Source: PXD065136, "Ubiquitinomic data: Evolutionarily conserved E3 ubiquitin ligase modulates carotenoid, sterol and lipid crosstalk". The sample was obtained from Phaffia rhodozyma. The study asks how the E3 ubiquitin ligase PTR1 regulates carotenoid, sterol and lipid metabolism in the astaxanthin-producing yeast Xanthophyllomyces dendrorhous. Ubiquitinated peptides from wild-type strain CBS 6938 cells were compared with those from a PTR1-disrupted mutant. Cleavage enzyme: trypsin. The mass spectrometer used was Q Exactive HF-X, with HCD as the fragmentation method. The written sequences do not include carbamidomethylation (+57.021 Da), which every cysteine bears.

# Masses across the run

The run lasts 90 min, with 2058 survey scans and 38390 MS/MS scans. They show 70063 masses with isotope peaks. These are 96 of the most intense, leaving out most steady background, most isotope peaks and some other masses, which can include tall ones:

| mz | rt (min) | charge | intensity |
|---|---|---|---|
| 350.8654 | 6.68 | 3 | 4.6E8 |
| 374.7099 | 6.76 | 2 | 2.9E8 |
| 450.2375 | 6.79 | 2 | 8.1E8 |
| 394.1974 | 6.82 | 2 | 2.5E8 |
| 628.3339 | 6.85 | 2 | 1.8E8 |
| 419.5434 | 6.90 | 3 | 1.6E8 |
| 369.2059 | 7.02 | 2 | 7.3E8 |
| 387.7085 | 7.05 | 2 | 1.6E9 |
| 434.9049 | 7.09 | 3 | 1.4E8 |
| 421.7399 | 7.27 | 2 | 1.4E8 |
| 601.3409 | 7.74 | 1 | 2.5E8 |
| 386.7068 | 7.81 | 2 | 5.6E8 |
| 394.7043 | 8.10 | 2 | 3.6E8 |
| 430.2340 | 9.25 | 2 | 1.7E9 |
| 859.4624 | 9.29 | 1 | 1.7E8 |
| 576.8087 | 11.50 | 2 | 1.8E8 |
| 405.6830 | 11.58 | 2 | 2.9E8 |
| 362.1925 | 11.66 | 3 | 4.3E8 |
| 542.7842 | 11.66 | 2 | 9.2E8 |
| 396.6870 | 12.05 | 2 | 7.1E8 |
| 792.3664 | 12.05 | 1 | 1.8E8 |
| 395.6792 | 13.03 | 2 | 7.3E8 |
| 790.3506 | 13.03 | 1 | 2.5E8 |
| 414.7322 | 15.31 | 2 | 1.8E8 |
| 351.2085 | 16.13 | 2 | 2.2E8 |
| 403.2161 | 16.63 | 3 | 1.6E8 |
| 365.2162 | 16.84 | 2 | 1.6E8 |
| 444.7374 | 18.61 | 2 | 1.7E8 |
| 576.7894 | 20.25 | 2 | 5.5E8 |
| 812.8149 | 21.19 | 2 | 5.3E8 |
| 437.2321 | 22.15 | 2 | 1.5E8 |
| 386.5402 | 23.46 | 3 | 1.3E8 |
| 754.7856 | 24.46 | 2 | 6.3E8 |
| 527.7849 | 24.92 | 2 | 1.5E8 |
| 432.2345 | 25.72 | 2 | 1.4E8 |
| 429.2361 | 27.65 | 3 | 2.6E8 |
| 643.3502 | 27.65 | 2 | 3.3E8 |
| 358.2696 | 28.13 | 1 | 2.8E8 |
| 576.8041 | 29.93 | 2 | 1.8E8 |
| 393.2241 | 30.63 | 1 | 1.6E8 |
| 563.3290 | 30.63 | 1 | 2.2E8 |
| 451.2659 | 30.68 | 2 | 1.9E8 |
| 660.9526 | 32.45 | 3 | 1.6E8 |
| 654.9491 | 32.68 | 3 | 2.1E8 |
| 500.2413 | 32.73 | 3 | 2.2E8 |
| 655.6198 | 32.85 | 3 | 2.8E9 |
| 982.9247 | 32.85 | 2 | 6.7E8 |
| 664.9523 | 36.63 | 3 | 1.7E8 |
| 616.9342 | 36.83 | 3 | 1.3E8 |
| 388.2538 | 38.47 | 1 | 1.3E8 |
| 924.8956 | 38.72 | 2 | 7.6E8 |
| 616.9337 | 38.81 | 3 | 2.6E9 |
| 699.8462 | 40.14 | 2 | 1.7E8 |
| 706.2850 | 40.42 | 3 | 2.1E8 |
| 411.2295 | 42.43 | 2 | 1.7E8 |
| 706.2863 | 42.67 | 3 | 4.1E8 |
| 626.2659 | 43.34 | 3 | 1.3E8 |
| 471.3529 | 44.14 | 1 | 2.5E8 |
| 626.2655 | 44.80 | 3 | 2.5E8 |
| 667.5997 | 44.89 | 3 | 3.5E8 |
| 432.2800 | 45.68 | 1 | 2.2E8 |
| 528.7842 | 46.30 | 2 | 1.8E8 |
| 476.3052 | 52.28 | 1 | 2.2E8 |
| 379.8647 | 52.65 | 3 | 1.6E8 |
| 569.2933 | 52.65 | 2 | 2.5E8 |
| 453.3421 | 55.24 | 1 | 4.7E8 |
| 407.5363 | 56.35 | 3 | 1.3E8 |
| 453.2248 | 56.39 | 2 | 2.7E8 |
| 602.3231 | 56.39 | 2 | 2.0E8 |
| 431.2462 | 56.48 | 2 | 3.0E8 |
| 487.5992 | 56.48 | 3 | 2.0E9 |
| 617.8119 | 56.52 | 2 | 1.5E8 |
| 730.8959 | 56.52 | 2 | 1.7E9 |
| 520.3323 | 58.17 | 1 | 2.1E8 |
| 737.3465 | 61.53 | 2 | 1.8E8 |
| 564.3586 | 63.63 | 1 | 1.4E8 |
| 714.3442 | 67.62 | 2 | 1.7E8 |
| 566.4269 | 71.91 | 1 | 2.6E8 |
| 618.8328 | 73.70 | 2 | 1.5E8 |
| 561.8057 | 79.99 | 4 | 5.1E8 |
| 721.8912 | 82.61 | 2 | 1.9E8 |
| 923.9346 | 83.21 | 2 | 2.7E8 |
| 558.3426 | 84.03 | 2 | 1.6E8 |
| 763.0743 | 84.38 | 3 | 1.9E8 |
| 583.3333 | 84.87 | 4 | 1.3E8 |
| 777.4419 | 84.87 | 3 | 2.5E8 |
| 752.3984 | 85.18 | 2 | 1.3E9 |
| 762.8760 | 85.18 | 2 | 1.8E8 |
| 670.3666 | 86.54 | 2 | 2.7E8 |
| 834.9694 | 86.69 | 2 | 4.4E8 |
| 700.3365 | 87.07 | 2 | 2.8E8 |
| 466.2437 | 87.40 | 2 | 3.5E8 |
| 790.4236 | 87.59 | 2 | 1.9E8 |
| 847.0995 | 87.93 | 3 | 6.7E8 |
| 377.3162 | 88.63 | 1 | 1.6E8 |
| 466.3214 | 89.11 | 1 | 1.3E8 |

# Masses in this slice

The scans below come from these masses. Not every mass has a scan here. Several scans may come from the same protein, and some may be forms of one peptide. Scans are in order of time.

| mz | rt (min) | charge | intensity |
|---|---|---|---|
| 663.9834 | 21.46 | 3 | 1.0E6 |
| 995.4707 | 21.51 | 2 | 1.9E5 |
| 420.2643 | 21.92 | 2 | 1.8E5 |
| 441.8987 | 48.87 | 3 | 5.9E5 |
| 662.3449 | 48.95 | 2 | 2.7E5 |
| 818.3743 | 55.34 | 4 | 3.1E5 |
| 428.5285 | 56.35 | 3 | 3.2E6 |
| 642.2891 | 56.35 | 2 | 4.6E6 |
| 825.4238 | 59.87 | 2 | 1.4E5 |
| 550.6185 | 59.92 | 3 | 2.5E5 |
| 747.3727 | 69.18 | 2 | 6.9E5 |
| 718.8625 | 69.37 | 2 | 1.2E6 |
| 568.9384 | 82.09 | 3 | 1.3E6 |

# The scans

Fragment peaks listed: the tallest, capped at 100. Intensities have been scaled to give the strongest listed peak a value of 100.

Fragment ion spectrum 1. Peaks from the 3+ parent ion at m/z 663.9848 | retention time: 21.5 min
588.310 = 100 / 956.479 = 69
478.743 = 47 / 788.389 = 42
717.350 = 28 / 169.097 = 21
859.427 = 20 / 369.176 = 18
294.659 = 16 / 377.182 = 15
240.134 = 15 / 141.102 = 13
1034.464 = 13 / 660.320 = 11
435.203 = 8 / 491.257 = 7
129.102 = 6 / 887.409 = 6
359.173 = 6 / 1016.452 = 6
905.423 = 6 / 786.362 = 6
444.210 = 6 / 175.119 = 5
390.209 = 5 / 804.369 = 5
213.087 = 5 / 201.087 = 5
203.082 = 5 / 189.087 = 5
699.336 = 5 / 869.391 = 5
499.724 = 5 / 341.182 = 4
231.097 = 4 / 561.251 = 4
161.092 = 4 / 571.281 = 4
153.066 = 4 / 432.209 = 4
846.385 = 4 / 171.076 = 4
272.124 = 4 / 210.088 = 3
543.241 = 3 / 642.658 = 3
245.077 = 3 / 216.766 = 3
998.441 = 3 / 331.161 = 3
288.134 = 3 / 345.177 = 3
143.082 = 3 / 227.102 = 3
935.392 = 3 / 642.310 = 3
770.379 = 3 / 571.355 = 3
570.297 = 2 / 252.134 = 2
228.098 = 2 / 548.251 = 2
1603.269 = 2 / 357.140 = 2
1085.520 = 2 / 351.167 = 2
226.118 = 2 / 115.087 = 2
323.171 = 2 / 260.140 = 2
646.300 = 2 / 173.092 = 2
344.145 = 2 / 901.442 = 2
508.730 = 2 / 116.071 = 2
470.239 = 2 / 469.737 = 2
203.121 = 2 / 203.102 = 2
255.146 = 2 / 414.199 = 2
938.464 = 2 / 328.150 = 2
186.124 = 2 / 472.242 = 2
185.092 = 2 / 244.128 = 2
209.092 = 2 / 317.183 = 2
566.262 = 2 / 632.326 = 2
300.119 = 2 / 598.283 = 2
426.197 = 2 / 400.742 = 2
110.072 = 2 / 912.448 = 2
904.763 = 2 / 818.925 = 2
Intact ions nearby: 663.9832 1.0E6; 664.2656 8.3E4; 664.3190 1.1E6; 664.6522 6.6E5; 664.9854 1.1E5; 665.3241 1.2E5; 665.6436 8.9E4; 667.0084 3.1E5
Peptide candidates:
1) TSKDEVGSTEPAAEPTSQR - very strong
Protein: Translation initiation factor 4F, ribosome/mRNA-bridging subunit (EIF-4G) (A0A0F7SGR1, Phaffia rhodozyma)
Peak assignments: 588.31 -> y5, 956.48 -> y9, 478.74 -> y9(2+), 788.39 -> y7, 169.10 -> internal PA, 859.43 -> y8, 369.18 -> internal EPAA, 294.66 -> y5(2+), 240.13 -> internal PAA, 141.10 -> internal PA-CO, 1034.46 -> b10, 660.32 -> b6, 491.26 -> y4, 887.41 -> b9-H2O, 359.17 -> b7(2+), 1016.45 -> b10-H2O, 905.42 -> b9, 786.36 -> b8-H2O, 444.21 -> b9-H2O(2+), 175.12 -> y1, 390.21 -> y3, 804.37 -> b8, 213.09 -> internal TE-H2O, 201.09 -> internal AE, 189.09 -> b2, 699.34 -> b7-H2O, 231.10 -> internal TE, 561.25 -> b5, 161.09 -> a2, 571.28 -> y5-NH3, 432.21 -> b4, 171.08 -> b2-H2O, 272.12 -> b5-H2O(2+), 543.24 -> b5-H2O, 245.08 -> internal DE, 331.16 -> internal SKD, 345.18 -> internal VGST, 143.08 -> internal AA, 227.10 -> internal EP, 642.31 -> b6-H2O, 770.38 -> y7-H2O, 570.30 -> y5-H2O, 1085.52 -> y10, 115.09 -> internal AA-CO, 173.09 -> internal AE-CO, 344.15 -> internal DEV, 508.73 -> b10-H2O(2+), 470.24 -> y9-H2O(2+) iso1, 469.74 -> y9-H2O(2+), 203.10 -> internal TE-CO, 414.20 -> b4-H2O, 938.46 -> y9-H2O, 328.15 -> internal TEP, 472.24 -> internal KDEV, 244.13 -> internal KD, 209.09 -> internal EP-H2O, 317.18 -> b3, 566.26 -> b11(2+), 632.33 -> a6

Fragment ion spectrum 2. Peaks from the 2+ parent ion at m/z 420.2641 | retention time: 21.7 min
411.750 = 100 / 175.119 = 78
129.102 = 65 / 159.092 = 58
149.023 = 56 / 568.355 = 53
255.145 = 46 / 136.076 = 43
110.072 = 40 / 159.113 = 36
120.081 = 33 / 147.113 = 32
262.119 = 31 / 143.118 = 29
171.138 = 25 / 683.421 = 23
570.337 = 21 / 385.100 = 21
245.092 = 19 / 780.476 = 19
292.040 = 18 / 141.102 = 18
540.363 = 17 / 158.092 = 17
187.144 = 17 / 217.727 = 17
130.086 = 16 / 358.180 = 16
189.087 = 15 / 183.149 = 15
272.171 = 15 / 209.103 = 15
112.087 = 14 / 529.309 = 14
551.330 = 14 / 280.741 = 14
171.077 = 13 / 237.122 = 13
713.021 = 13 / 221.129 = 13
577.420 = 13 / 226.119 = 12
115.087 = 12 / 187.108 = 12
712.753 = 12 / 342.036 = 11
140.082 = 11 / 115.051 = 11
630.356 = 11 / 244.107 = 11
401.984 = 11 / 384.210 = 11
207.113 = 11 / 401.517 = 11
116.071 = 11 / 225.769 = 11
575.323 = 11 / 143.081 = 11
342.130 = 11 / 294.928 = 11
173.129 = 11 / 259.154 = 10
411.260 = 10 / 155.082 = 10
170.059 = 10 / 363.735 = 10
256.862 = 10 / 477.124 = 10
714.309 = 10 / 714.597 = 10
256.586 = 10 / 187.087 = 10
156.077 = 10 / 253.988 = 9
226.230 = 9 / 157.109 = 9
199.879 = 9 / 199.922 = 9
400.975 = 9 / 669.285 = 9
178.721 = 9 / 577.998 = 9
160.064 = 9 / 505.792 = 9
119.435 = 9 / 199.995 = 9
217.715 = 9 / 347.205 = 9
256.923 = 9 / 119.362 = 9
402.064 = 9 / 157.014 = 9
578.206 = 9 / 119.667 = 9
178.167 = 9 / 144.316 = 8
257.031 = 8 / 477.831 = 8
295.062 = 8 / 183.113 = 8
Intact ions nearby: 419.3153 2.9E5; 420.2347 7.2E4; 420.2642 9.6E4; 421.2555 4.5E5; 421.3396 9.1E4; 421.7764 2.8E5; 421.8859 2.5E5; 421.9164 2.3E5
Peptide candidates:
1) RLNLAPR - strong
Protein: Translation initiation factor 4F, ribosome/mRNA-bridging subunit (EIF-4G) (A0A0F7SGR1, Phaffia rhodozyma)
Peak assignments: 411.75 -> p-NH3(2+), 175.12 -> y1, 568.36 -> b5, 255.15 -> y2-NH3, 683.42 -> y6, 570.34 -> y5, 540.36 -> a5, 158.09 -> y1-NH3, 272.17 -> y2, 112.09 -> imm. R-NH3, 551.33 -> b5-NH3, 411.26 -> p-H2O(2+), 157.11 -> y1-H2O

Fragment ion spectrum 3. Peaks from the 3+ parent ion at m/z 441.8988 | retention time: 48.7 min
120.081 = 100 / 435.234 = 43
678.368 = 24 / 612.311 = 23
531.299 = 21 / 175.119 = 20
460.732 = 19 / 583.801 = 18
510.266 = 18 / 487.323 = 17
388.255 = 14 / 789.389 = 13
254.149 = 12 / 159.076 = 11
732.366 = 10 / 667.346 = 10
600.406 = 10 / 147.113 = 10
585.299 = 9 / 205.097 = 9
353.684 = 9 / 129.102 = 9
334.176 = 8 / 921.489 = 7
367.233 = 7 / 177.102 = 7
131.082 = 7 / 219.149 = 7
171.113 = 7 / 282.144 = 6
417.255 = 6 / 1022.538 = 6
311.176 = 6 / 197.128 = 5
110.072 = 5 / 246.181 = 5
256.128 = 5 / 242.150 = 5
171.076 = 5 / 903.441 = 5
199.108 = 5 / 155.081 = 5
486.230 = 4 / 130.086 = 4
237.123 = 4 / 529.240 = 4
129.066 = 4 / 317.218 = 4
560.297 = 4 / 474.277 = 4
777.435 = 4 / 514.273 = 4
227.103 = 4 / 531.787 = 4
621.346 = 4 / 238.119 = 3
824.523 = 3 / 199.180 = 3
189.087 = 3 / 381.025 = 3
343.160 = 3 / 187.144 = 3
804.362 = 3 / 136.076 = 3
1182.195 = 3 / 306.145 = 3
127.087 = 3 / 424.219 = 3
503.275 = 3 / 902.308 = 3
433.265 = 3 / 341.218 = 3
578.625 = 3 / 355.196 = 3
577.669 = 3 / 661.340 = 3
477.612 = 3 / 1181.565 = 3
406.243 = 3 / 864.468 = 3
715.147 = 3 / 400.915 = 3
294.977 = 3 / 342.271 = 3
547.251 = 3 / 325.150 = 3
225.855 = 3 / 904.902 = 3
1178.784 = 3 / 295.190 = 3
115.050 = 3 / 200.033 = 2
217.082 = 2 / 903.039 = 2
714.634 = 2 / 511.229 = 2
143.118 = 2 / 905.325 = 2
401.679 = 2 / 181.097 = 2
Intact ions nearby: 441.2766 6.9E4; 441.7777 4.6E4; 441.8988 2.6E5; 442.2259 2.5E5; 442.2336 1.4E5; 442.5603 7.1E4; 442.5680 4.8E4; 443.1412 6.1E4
Peptide candidates:
1) FGPTGSVFNK(+114.04)R - very strong
Protein: Translation initiation factor 4F, ribosome/mRNA-bridging subunit (EIF-4G) (A0A0F7SGR1, Phaffia rhodozyma)
Peak assignments: 120.08 -> imm. F, 678.37 -> y4, 531.30 -> y3, 175.12 -> y1, 205.10 -> b2, 334.18 -> internal SVF, 921.49 -> y7, 177.10 -> a2, 417.26 -> y2, 1022.54 -> y8, 256.13 -> internal GPT, 529.24 -> b6-H2O, 560.30 -> y9(2+), 777.44 -> y5, 514.27 -> y3-NH3, 238.12 -> internal GPT-H2O, 343.16 -> internal PTGS, 661.34 -> y4-NH3, 864.47 -> y6, 547.25 -> b6

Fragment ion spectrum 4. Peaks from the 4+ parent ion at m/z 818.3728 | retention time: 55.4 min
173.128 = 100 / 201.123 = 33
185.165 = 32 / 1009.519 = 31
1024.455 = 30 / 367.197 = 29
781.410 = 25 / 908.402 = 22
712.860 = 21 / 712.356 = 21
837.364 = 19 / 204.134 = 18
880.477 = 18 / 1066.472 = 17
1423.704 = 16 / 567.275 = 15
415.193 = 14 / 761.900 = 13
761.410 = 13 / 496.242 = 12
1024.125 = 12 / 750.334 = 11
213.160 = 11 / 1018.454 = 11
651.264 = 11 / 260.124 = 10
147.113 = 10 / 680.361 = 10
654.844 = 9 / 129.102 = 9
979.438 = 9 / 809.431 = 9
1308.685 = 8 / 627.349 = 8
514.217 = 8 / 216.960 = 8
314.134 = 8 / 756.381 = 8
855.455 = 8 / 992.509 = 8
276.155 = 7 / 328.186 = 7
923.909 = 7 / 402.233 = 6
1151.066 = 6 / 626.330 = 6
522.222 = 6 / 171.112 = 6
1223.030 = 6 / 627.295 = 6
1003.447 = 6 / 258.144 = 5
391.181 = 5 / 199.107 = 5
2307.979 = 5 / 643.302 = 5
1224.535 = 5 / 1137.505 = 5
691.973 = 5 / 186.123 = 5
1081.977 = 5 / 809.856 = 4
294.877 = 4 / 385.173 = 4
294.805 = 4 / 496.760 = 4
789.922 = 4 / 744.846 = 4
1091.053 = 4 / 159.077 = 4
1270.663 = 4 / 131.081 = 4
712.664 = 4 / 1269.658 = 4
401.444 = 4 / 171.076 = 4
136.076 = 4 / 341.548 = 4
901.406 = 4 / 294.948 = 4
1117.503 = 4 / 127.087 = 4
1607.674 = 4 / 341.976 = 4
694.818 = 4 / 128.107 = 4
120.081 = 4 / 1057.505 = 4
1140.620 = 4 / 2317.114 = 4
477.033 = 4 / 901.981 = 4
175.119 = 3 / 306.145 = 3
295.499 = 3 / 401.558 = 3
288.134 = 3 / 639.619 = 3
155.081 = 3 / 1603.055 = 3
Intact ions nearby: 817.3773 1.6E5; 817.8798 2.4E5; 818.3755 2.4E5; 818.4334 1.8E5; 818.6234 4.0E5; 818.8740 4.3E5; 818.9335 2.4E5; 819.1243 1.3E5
Peptide candidates:
1) TVPTDAELSASKEDKDEETSASAASVEMDEK - strong
Protein: Translation initiation factor 4F, ribosome/mRNA-bridging subunit (EIF-4G) (A0A0F7SGR1, Phaffia rhodozyma)
Peak assignments: 173.13 -> a2, 201.12 -> b2, 1024.46 -> y29(3+) iso1, 908.40 -> y8, 837.36 -> y7, 1066.47 -> y10, 567.28 -> b6-H2O, 496.24 -> b5-H2O, 1024.13 -> y29(3+), 750.33 -> y6, 651.26 -> y5, 260.12 -> internal TSA, 147.11 -> y1, 129.10 -> y1-H2O, 979.44 -> y9, 514.22 -> internal PTDAE, 314.13 -> internal PTD, 276.16 -> y2, 522.22 -> y4, 627.30 -> internal PTDAEL, 258.14 -> y2-H2O, 391.18 -> y3, 1224.54 -> y12, 1137.51 -> y11, 385.17 -> internal PTDA

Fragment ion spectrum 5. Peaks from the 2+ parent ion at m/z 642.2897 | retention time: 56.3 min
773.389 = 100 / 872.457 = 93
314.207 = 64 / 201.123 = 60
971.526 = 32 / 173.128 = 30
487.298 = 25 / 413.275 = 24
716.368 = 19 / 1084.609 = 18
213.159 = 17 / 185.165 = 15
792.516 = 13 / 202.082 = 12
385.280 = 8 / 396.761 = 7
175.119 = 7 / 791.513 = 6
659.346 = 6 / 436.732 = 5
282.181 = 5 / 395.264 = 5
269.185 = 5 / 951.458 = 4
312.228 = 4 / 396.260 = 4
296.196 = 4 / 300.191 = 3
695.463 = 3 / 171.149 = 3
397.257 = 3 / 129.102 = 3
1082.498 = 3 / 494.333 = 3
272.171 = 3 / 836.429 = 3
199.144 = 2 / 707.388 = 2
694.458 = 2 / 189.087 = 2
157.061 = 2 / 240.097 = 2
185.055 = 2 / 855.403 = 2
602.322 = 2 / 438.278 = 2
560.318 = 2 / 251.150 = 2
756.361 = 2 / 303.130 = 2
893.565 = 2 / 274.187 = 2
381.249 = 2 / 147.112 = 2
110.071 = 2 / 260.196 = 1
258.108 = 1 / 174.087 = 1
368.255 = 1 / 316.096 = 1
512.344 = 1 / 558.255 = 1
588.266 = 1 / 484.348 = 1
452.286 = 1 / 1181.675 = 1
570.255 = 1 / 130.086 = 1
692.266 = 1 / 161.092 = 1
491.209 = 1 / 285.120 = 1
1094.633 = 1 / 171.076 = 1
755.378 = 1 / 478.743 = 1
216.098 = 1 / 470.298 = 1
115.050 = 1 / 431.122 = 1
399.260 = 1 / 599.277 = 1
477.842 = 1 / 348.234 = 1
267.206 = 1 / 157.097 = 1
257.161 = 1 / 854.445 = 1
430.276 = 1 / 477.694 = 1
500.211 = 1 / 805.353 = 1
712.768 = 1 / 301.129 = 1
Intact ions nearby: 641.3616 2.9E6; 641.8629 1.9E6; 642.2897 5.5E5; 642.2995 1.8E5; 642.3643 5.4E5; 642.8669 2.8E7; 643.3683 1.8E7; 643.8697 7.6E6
Peptide candidates:
1) SNMDEFYHIK - strong
Protein: Translation initiation factor 4F, ribosome/mRNA-bridging subunit (EIF-4G) (A0A0F7SGR1, Phaffia rhodozyma)
Peak assignments: 202.08 -> b2, 951.46 -> y7, 397.26 -> y3, 129.10 -> y1-H2O, 1082.50 -> y8, 836.43 -> y6, 707.39 -> y5, 185.06 -> b2-NH3, 560.32 -> y4, 147.11 -> y1, 110.07 -> imm. H, 260.20 -> y2, 174.09 -> a2, 316.10 -> b3-NH3, 130.09 -> y1-NH3, 431.12 -> b4-NH3
Looks chimeric with: STSNTPPVIIPR (2+), giving 175.12 -> y1, 189.09 -> b2, 272.17 -> y2, 491.21 -> b5, 588.27 -> b6, 694.46 -> y6, 791.51 -> y7

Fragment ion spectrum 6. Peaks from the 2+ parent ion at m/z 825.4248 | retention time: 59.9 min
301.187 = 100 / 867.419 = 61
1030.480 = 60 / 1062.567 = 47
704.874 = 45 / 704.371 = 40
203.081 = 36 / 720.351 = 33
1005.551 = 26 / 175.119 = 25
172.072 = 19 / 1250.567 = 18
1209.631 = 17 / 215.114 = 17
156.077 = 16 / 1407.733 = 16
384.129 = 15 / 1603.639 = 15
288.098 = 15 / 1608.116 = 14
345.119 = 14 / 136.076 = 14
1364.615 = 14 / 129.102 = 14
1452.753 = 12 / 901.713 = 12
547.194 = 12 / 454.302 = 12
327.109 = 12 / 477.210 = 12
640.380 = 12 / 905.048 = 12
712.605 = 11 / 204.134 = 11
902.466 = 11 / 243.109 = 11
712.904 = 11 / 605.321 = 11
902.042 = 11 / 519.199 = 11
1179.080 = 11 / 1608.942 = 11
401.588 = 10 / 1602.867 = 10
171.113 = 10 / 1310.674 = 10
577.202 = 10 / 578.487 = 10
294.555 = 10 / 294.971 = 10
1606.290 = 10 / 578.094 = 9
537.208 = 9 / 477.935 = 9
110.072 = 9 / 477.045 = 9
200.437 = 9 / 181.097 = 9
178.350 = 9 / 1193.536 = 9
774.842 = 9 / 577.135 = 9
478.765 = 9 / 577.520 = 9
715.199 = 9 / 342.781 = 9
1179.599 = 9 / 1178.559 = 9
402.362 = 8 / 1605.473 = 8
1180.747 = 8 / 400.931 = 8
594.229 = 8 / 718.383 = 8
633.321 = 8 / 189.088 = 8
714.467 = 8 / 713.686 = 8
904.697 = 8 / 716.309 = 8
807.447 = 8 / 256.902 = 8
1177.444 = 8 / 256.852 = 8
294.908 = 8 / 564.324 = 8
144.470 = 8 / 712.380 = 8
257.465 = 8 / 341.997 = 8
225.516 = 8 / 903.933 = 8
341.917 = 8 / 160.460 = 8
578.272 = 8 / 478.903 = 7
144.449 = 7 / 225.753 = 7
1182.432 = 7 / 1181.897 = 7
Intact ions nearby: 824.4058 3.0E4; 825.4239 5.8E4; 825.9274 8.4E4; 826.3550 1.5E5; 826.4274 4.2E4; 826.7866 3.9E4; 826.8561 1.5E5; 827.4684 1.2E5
Peptide candidates:
1) GGGAPTFGPTGSVFNKR - very strong
Protein: Translation initiation factor 4F, ribosome/mRNA-bridging subunit (EIF-4G) (A0A0F7SGR1, Phaffia rhodozyma)
Peak assignments: 1062.57 -> y10, 704.87 -> y13(2+) iso1, 704.37 -> y13(2+), 1005.55 -> y9, 175.12 -> y1, 172.07 -> b3, 1209.63 -> y11, 215.11 -> a4, 1407.73 -> y13, 243.11 -> b4, 605.32 -> y11(2+), 1310.67 -> y12, 807.45 -> y7, 564.32 -> y4

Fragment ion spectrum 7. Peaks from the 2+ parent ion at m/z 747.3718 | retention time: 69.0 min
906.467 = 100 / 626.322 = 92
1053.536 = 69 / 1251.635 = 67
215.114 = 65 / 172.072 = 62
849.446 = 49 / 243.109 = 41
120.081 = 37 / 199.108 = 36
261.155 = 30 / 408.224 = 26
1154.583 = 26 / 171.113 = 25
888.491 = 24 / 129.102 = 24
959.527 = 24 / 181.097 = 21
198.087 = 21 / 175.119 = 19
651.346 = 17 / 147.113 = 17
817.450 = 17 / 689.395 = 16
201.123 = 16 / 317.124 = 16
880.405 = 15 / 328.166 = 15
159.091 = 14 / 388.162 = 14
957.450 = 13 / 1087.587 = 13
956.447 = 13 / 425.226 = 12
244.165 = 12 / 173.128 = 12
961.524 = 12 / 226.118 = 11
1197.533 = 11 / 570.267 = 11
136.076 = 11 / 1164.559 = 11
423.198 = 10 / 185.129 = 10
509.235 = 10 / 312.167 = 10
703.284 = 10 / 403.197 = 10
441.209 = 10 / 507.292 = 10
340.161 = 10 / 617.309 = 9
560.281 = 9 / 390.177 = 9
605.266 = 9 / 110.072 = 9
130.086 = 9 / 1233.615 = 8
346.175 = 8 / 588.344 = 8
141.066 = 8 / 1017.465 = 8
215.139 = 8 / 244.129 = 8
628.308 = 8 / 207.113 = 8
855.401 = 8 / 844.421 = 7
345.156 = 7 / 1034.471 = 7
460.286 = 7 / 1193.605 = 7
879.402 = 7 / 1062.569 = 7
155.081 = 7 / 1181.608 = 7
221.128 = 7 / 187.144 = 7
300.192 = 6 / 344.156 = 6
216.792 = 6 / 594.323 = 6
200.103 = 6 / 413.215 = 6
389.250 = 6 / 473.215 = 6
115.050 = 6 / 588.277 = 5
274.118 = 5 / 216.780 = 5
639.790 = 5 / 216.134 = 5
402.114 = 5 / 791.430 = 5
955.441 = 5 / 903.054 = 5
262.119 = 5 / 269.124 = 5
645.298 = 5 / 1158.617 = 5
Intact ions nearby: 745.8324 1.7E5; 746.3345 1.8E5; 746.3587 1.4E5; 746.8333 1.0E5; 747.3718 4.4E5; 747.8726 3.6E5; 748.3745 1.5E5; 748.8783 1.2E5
Against scan 6, the neutral mass is about 156.11 Da lighter. Shared peaks include that scan's b3 and b4. Moved by the same mass: scan 6's y4 to 408.22 (y3 here), y7 to 651.35 (y6 here), y9 to 849.45 (y8 here), y10 to 906.47 (y9 here), y11 to 1053.54 (y10 here).
Peptide candidates:
1) GGGAPTFGPTGSVFNK - very strong
Protein: Translation initiation factor 4F, ribosome/mRNA-bridging subunit (EIF-4G) (A0A0F7SGR1, Phaffia rhodozyma)
Peak assignments: 906.47 -> y9, 626.32 -> y12(2+), 1053.54 -> y10, 1251.64 -> y12, 215.11 -> a4, 172.07 -> b3, 849.45 -> y8, 243.11 -> b4, 120.08 -> imm. F, 199.11 -> internal PT, 261.16 -> y2, 408.22 -> y3, 1154.58 -> y11, 171.11 -> internal PT-CO, 129.10 -> y1-H2O, 181.10 -> internal PT-H2O, 651.35 -> y6, 147.11 -> y1, 328.17 -> internal PTF-H2O, 425.23 -> y8(2+), 226.12 -> internal GAP, 570.27 -> b7-H2O, 423.20 -> b6-H2O, 312.17 -> a5, 403.20 -> internal PTFG, 441.21 -> b6, 507.29 -> y4, 340.16 -> b5, 617.31 -> a8, 560.28 -> a7, 130.09 -> y1-NH3, 1233.62 -> y12-H2O, 346.18 -> internal PTF, 244.13 -> y2-NH3, 155.08 -> internal GP, 594.32 -> y5, 413.22 -> a6, 115.05 -> b2, 588.28 -> b7, 262.12 -> internal FN, 645.30 -> b8

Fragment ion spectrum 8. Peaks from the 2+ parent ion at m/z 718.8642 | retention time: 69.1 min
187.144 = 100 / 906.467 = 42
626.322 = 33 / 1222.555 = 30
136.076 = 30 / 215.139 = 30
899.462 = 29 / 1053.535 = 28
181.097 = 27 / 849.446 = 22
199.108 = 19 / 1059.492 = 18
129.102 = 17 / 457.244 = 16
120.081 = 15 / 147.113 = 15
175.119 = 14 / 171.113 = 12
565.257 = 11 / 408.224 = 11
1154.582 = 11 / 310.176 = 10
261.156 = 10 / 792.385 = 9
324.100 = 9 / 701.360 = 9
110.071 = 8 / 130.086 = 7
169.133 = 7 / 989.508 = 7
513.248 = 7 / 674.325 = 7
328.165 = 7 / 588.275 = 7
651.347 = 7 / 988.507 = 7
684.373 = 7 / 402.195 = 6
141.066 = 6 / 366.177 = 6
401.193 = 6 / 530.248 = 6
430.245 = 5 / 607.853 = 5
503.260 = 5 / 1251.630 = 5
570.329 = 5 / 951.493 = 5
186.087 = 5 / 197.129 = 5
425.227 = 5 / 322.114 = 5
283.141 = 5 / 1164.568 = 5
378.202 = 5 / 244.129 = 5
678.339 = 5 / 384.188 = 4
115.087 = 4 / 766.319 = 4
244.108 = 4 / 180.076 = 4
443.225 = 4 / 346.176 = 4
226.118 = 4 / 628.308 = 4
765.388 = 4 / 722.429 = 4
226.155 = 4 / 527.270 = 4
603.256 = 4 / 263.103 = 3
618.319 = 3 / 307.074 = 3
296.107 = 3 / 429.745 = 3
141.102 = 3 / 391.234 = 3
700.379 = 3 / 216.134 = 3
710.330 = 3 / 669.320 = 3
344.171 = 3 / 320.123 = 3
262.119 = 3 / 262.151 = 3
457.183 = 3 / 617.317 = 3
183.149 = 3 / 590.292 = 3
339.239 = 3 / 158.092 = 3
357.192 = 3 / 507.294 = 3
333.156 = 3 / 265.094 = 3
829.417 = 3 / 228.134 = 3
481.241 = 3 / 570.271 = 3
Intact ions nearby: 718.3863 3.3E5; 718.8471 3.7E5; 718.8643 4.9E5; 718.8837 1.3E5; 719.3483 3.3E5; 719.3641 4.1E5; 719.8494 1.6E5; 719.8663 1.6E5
Against scan 7, the neutral mass is about 57.02 Da lighter. The peaks in common include that scan's y6, y8, y8(2+), y9, y10, y11, y12 and y12(2+). Shifted by that mass: scan 7's b4 to 186.09 (b3 here), b5 to 283.14 (b4 here), b6 to 384.19 (b5 here), b8 to 588.28 (b7 here).
Peptide candidates:
1) GGAPTFGPTGSVFNK - very strong
Protein: Translation initiation factor 4F, ribosome/mRNA-bridging subunit (EIF-4G) (A0A0F7SGR1, Phaffia rhodozyma)
Peak assignments: 906.47 -> y9, 626.32 -> y12(2+), 1053.54 -> y10, 849.45 -> y8, 129.10 -> y1-H2O, 120.08 -> imm. F, 147.11 -> y1, 408.22 -> y3, 1154.58 -> y11, 261.16 -> y2, 130.09 -> y1-NH3, 513.25 -> b6-H2O, 328.17 -> internal PTF-H2O, 588.28 -> b7, 651.35 -> y6, 366.18 -> b5-H2O, 1251.63 -> y12, 186.09 -> b3, 425.23 -> y8(2+), 283.14 -> b4, 244.13 -> y2-NH3, 384.19 -> b5, 346.18 -> internal PTF, 226.12 -> internal GAP, 527.27 -> y10(2+), 617.32 -> y12-H2O(2+), 158.09 -> a3, 507.29 -> y4, 570.27 -> b7-H2O

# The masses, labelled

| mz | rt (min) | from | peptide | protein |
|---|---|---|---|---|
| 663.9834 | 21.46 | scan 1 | TSKDEVGSTEPAAEPTSQR | Translation initiation factor 4F, ribosome/mRNA-bridging subunit (EIF-4G) (A0A0F7SGR1) |
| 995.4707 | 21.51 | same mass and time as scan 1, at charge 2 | TSKDEVGSTEPAAEPTSQR | Translation initiation factor 4F, ribosome/mRNA-bridging subunit (EIF-4G) (A0A0F7SGR1) |
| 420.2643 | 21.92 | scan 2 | RLNLAPR | Translation initiation factor 4F, ribosome/mRNA-bridging subunit (EIF-4G) (A0A0F7SGR1) |
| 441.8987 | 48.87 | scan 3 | FGPTGSVFNK(+114.04)R | Translation initiation factor 4F, ribosome/mRNA-bridging subunit (EIF-4G) (A0A0F7SGR1) |
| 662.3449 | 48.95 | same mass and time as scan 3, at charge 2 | FGPTGSVFNK(+114.04)R | Translation initiation factor 4F, ribosome/mRNA-bridging subunit (EIF-4G) (A0A0F7SGR1) |
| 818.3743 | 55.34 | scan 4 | TVPTDAELSASKEDKDEETSASAASVEMDEK | Translation initiation factor 4F, ribosome/mRNA-bridging subunit (EIF-4G) (A0A0F7SGR1) |
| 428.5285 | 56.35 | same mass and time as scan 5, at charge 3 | SNMDEFYHIK | Translation initiation factor 4F, ribosome/mRNA-bridging subunit (EIF-4G) (A0A0F7SGR1) |
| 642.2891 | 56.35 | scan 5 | SNMDEFYHIK | Translation initiation factor 4F, ribosome/mRNA-bridging subunit (EIF-4G) (A0A0F7SGR1) |
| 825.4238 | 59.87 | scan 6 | GGGAPTFGPTGSVFNKR | Translation initiation factor 4F, ribosome/mRNA-bridging subunit (EIF-4G) (A0A0F7SGR1) |
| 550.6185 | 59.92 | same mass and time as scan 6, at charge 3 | GGGAPTFGPTGSVFNKR | Translation initiation factor 4F, ribosome/mRNA-bridging subunit (EIF-4G) (A0A0F7SGR1) |
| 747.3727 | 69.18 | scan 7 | GGGAPTFGPTGSVFNK | Translation initiation factor 4F, ribosome/mRNA-bridging subunit (EIF-4G) (A0A0F7SGR1) |
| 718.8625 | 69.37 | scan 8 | GGAPTFGPTGSVFNK | Translation initiation factor 4F, ribosome/mRNA-bridging subunit (EIF-4G) (A0A0F7SGR1) |
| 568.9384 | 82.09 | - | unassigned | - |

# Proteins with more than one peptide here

- Scans 1, 2, 3, 4, 5, 6, 7 and 8: 8 peptides of Translation initiation factor 4F, ribosome/mRNA-bridging subunit (EIF-4G) (A0A0F7SGR1, Phaffia rhodozyma). These scans cover residues 1417-1433, 1486-1504, 1506-1543 and 1551-1560 of its 1692 residues.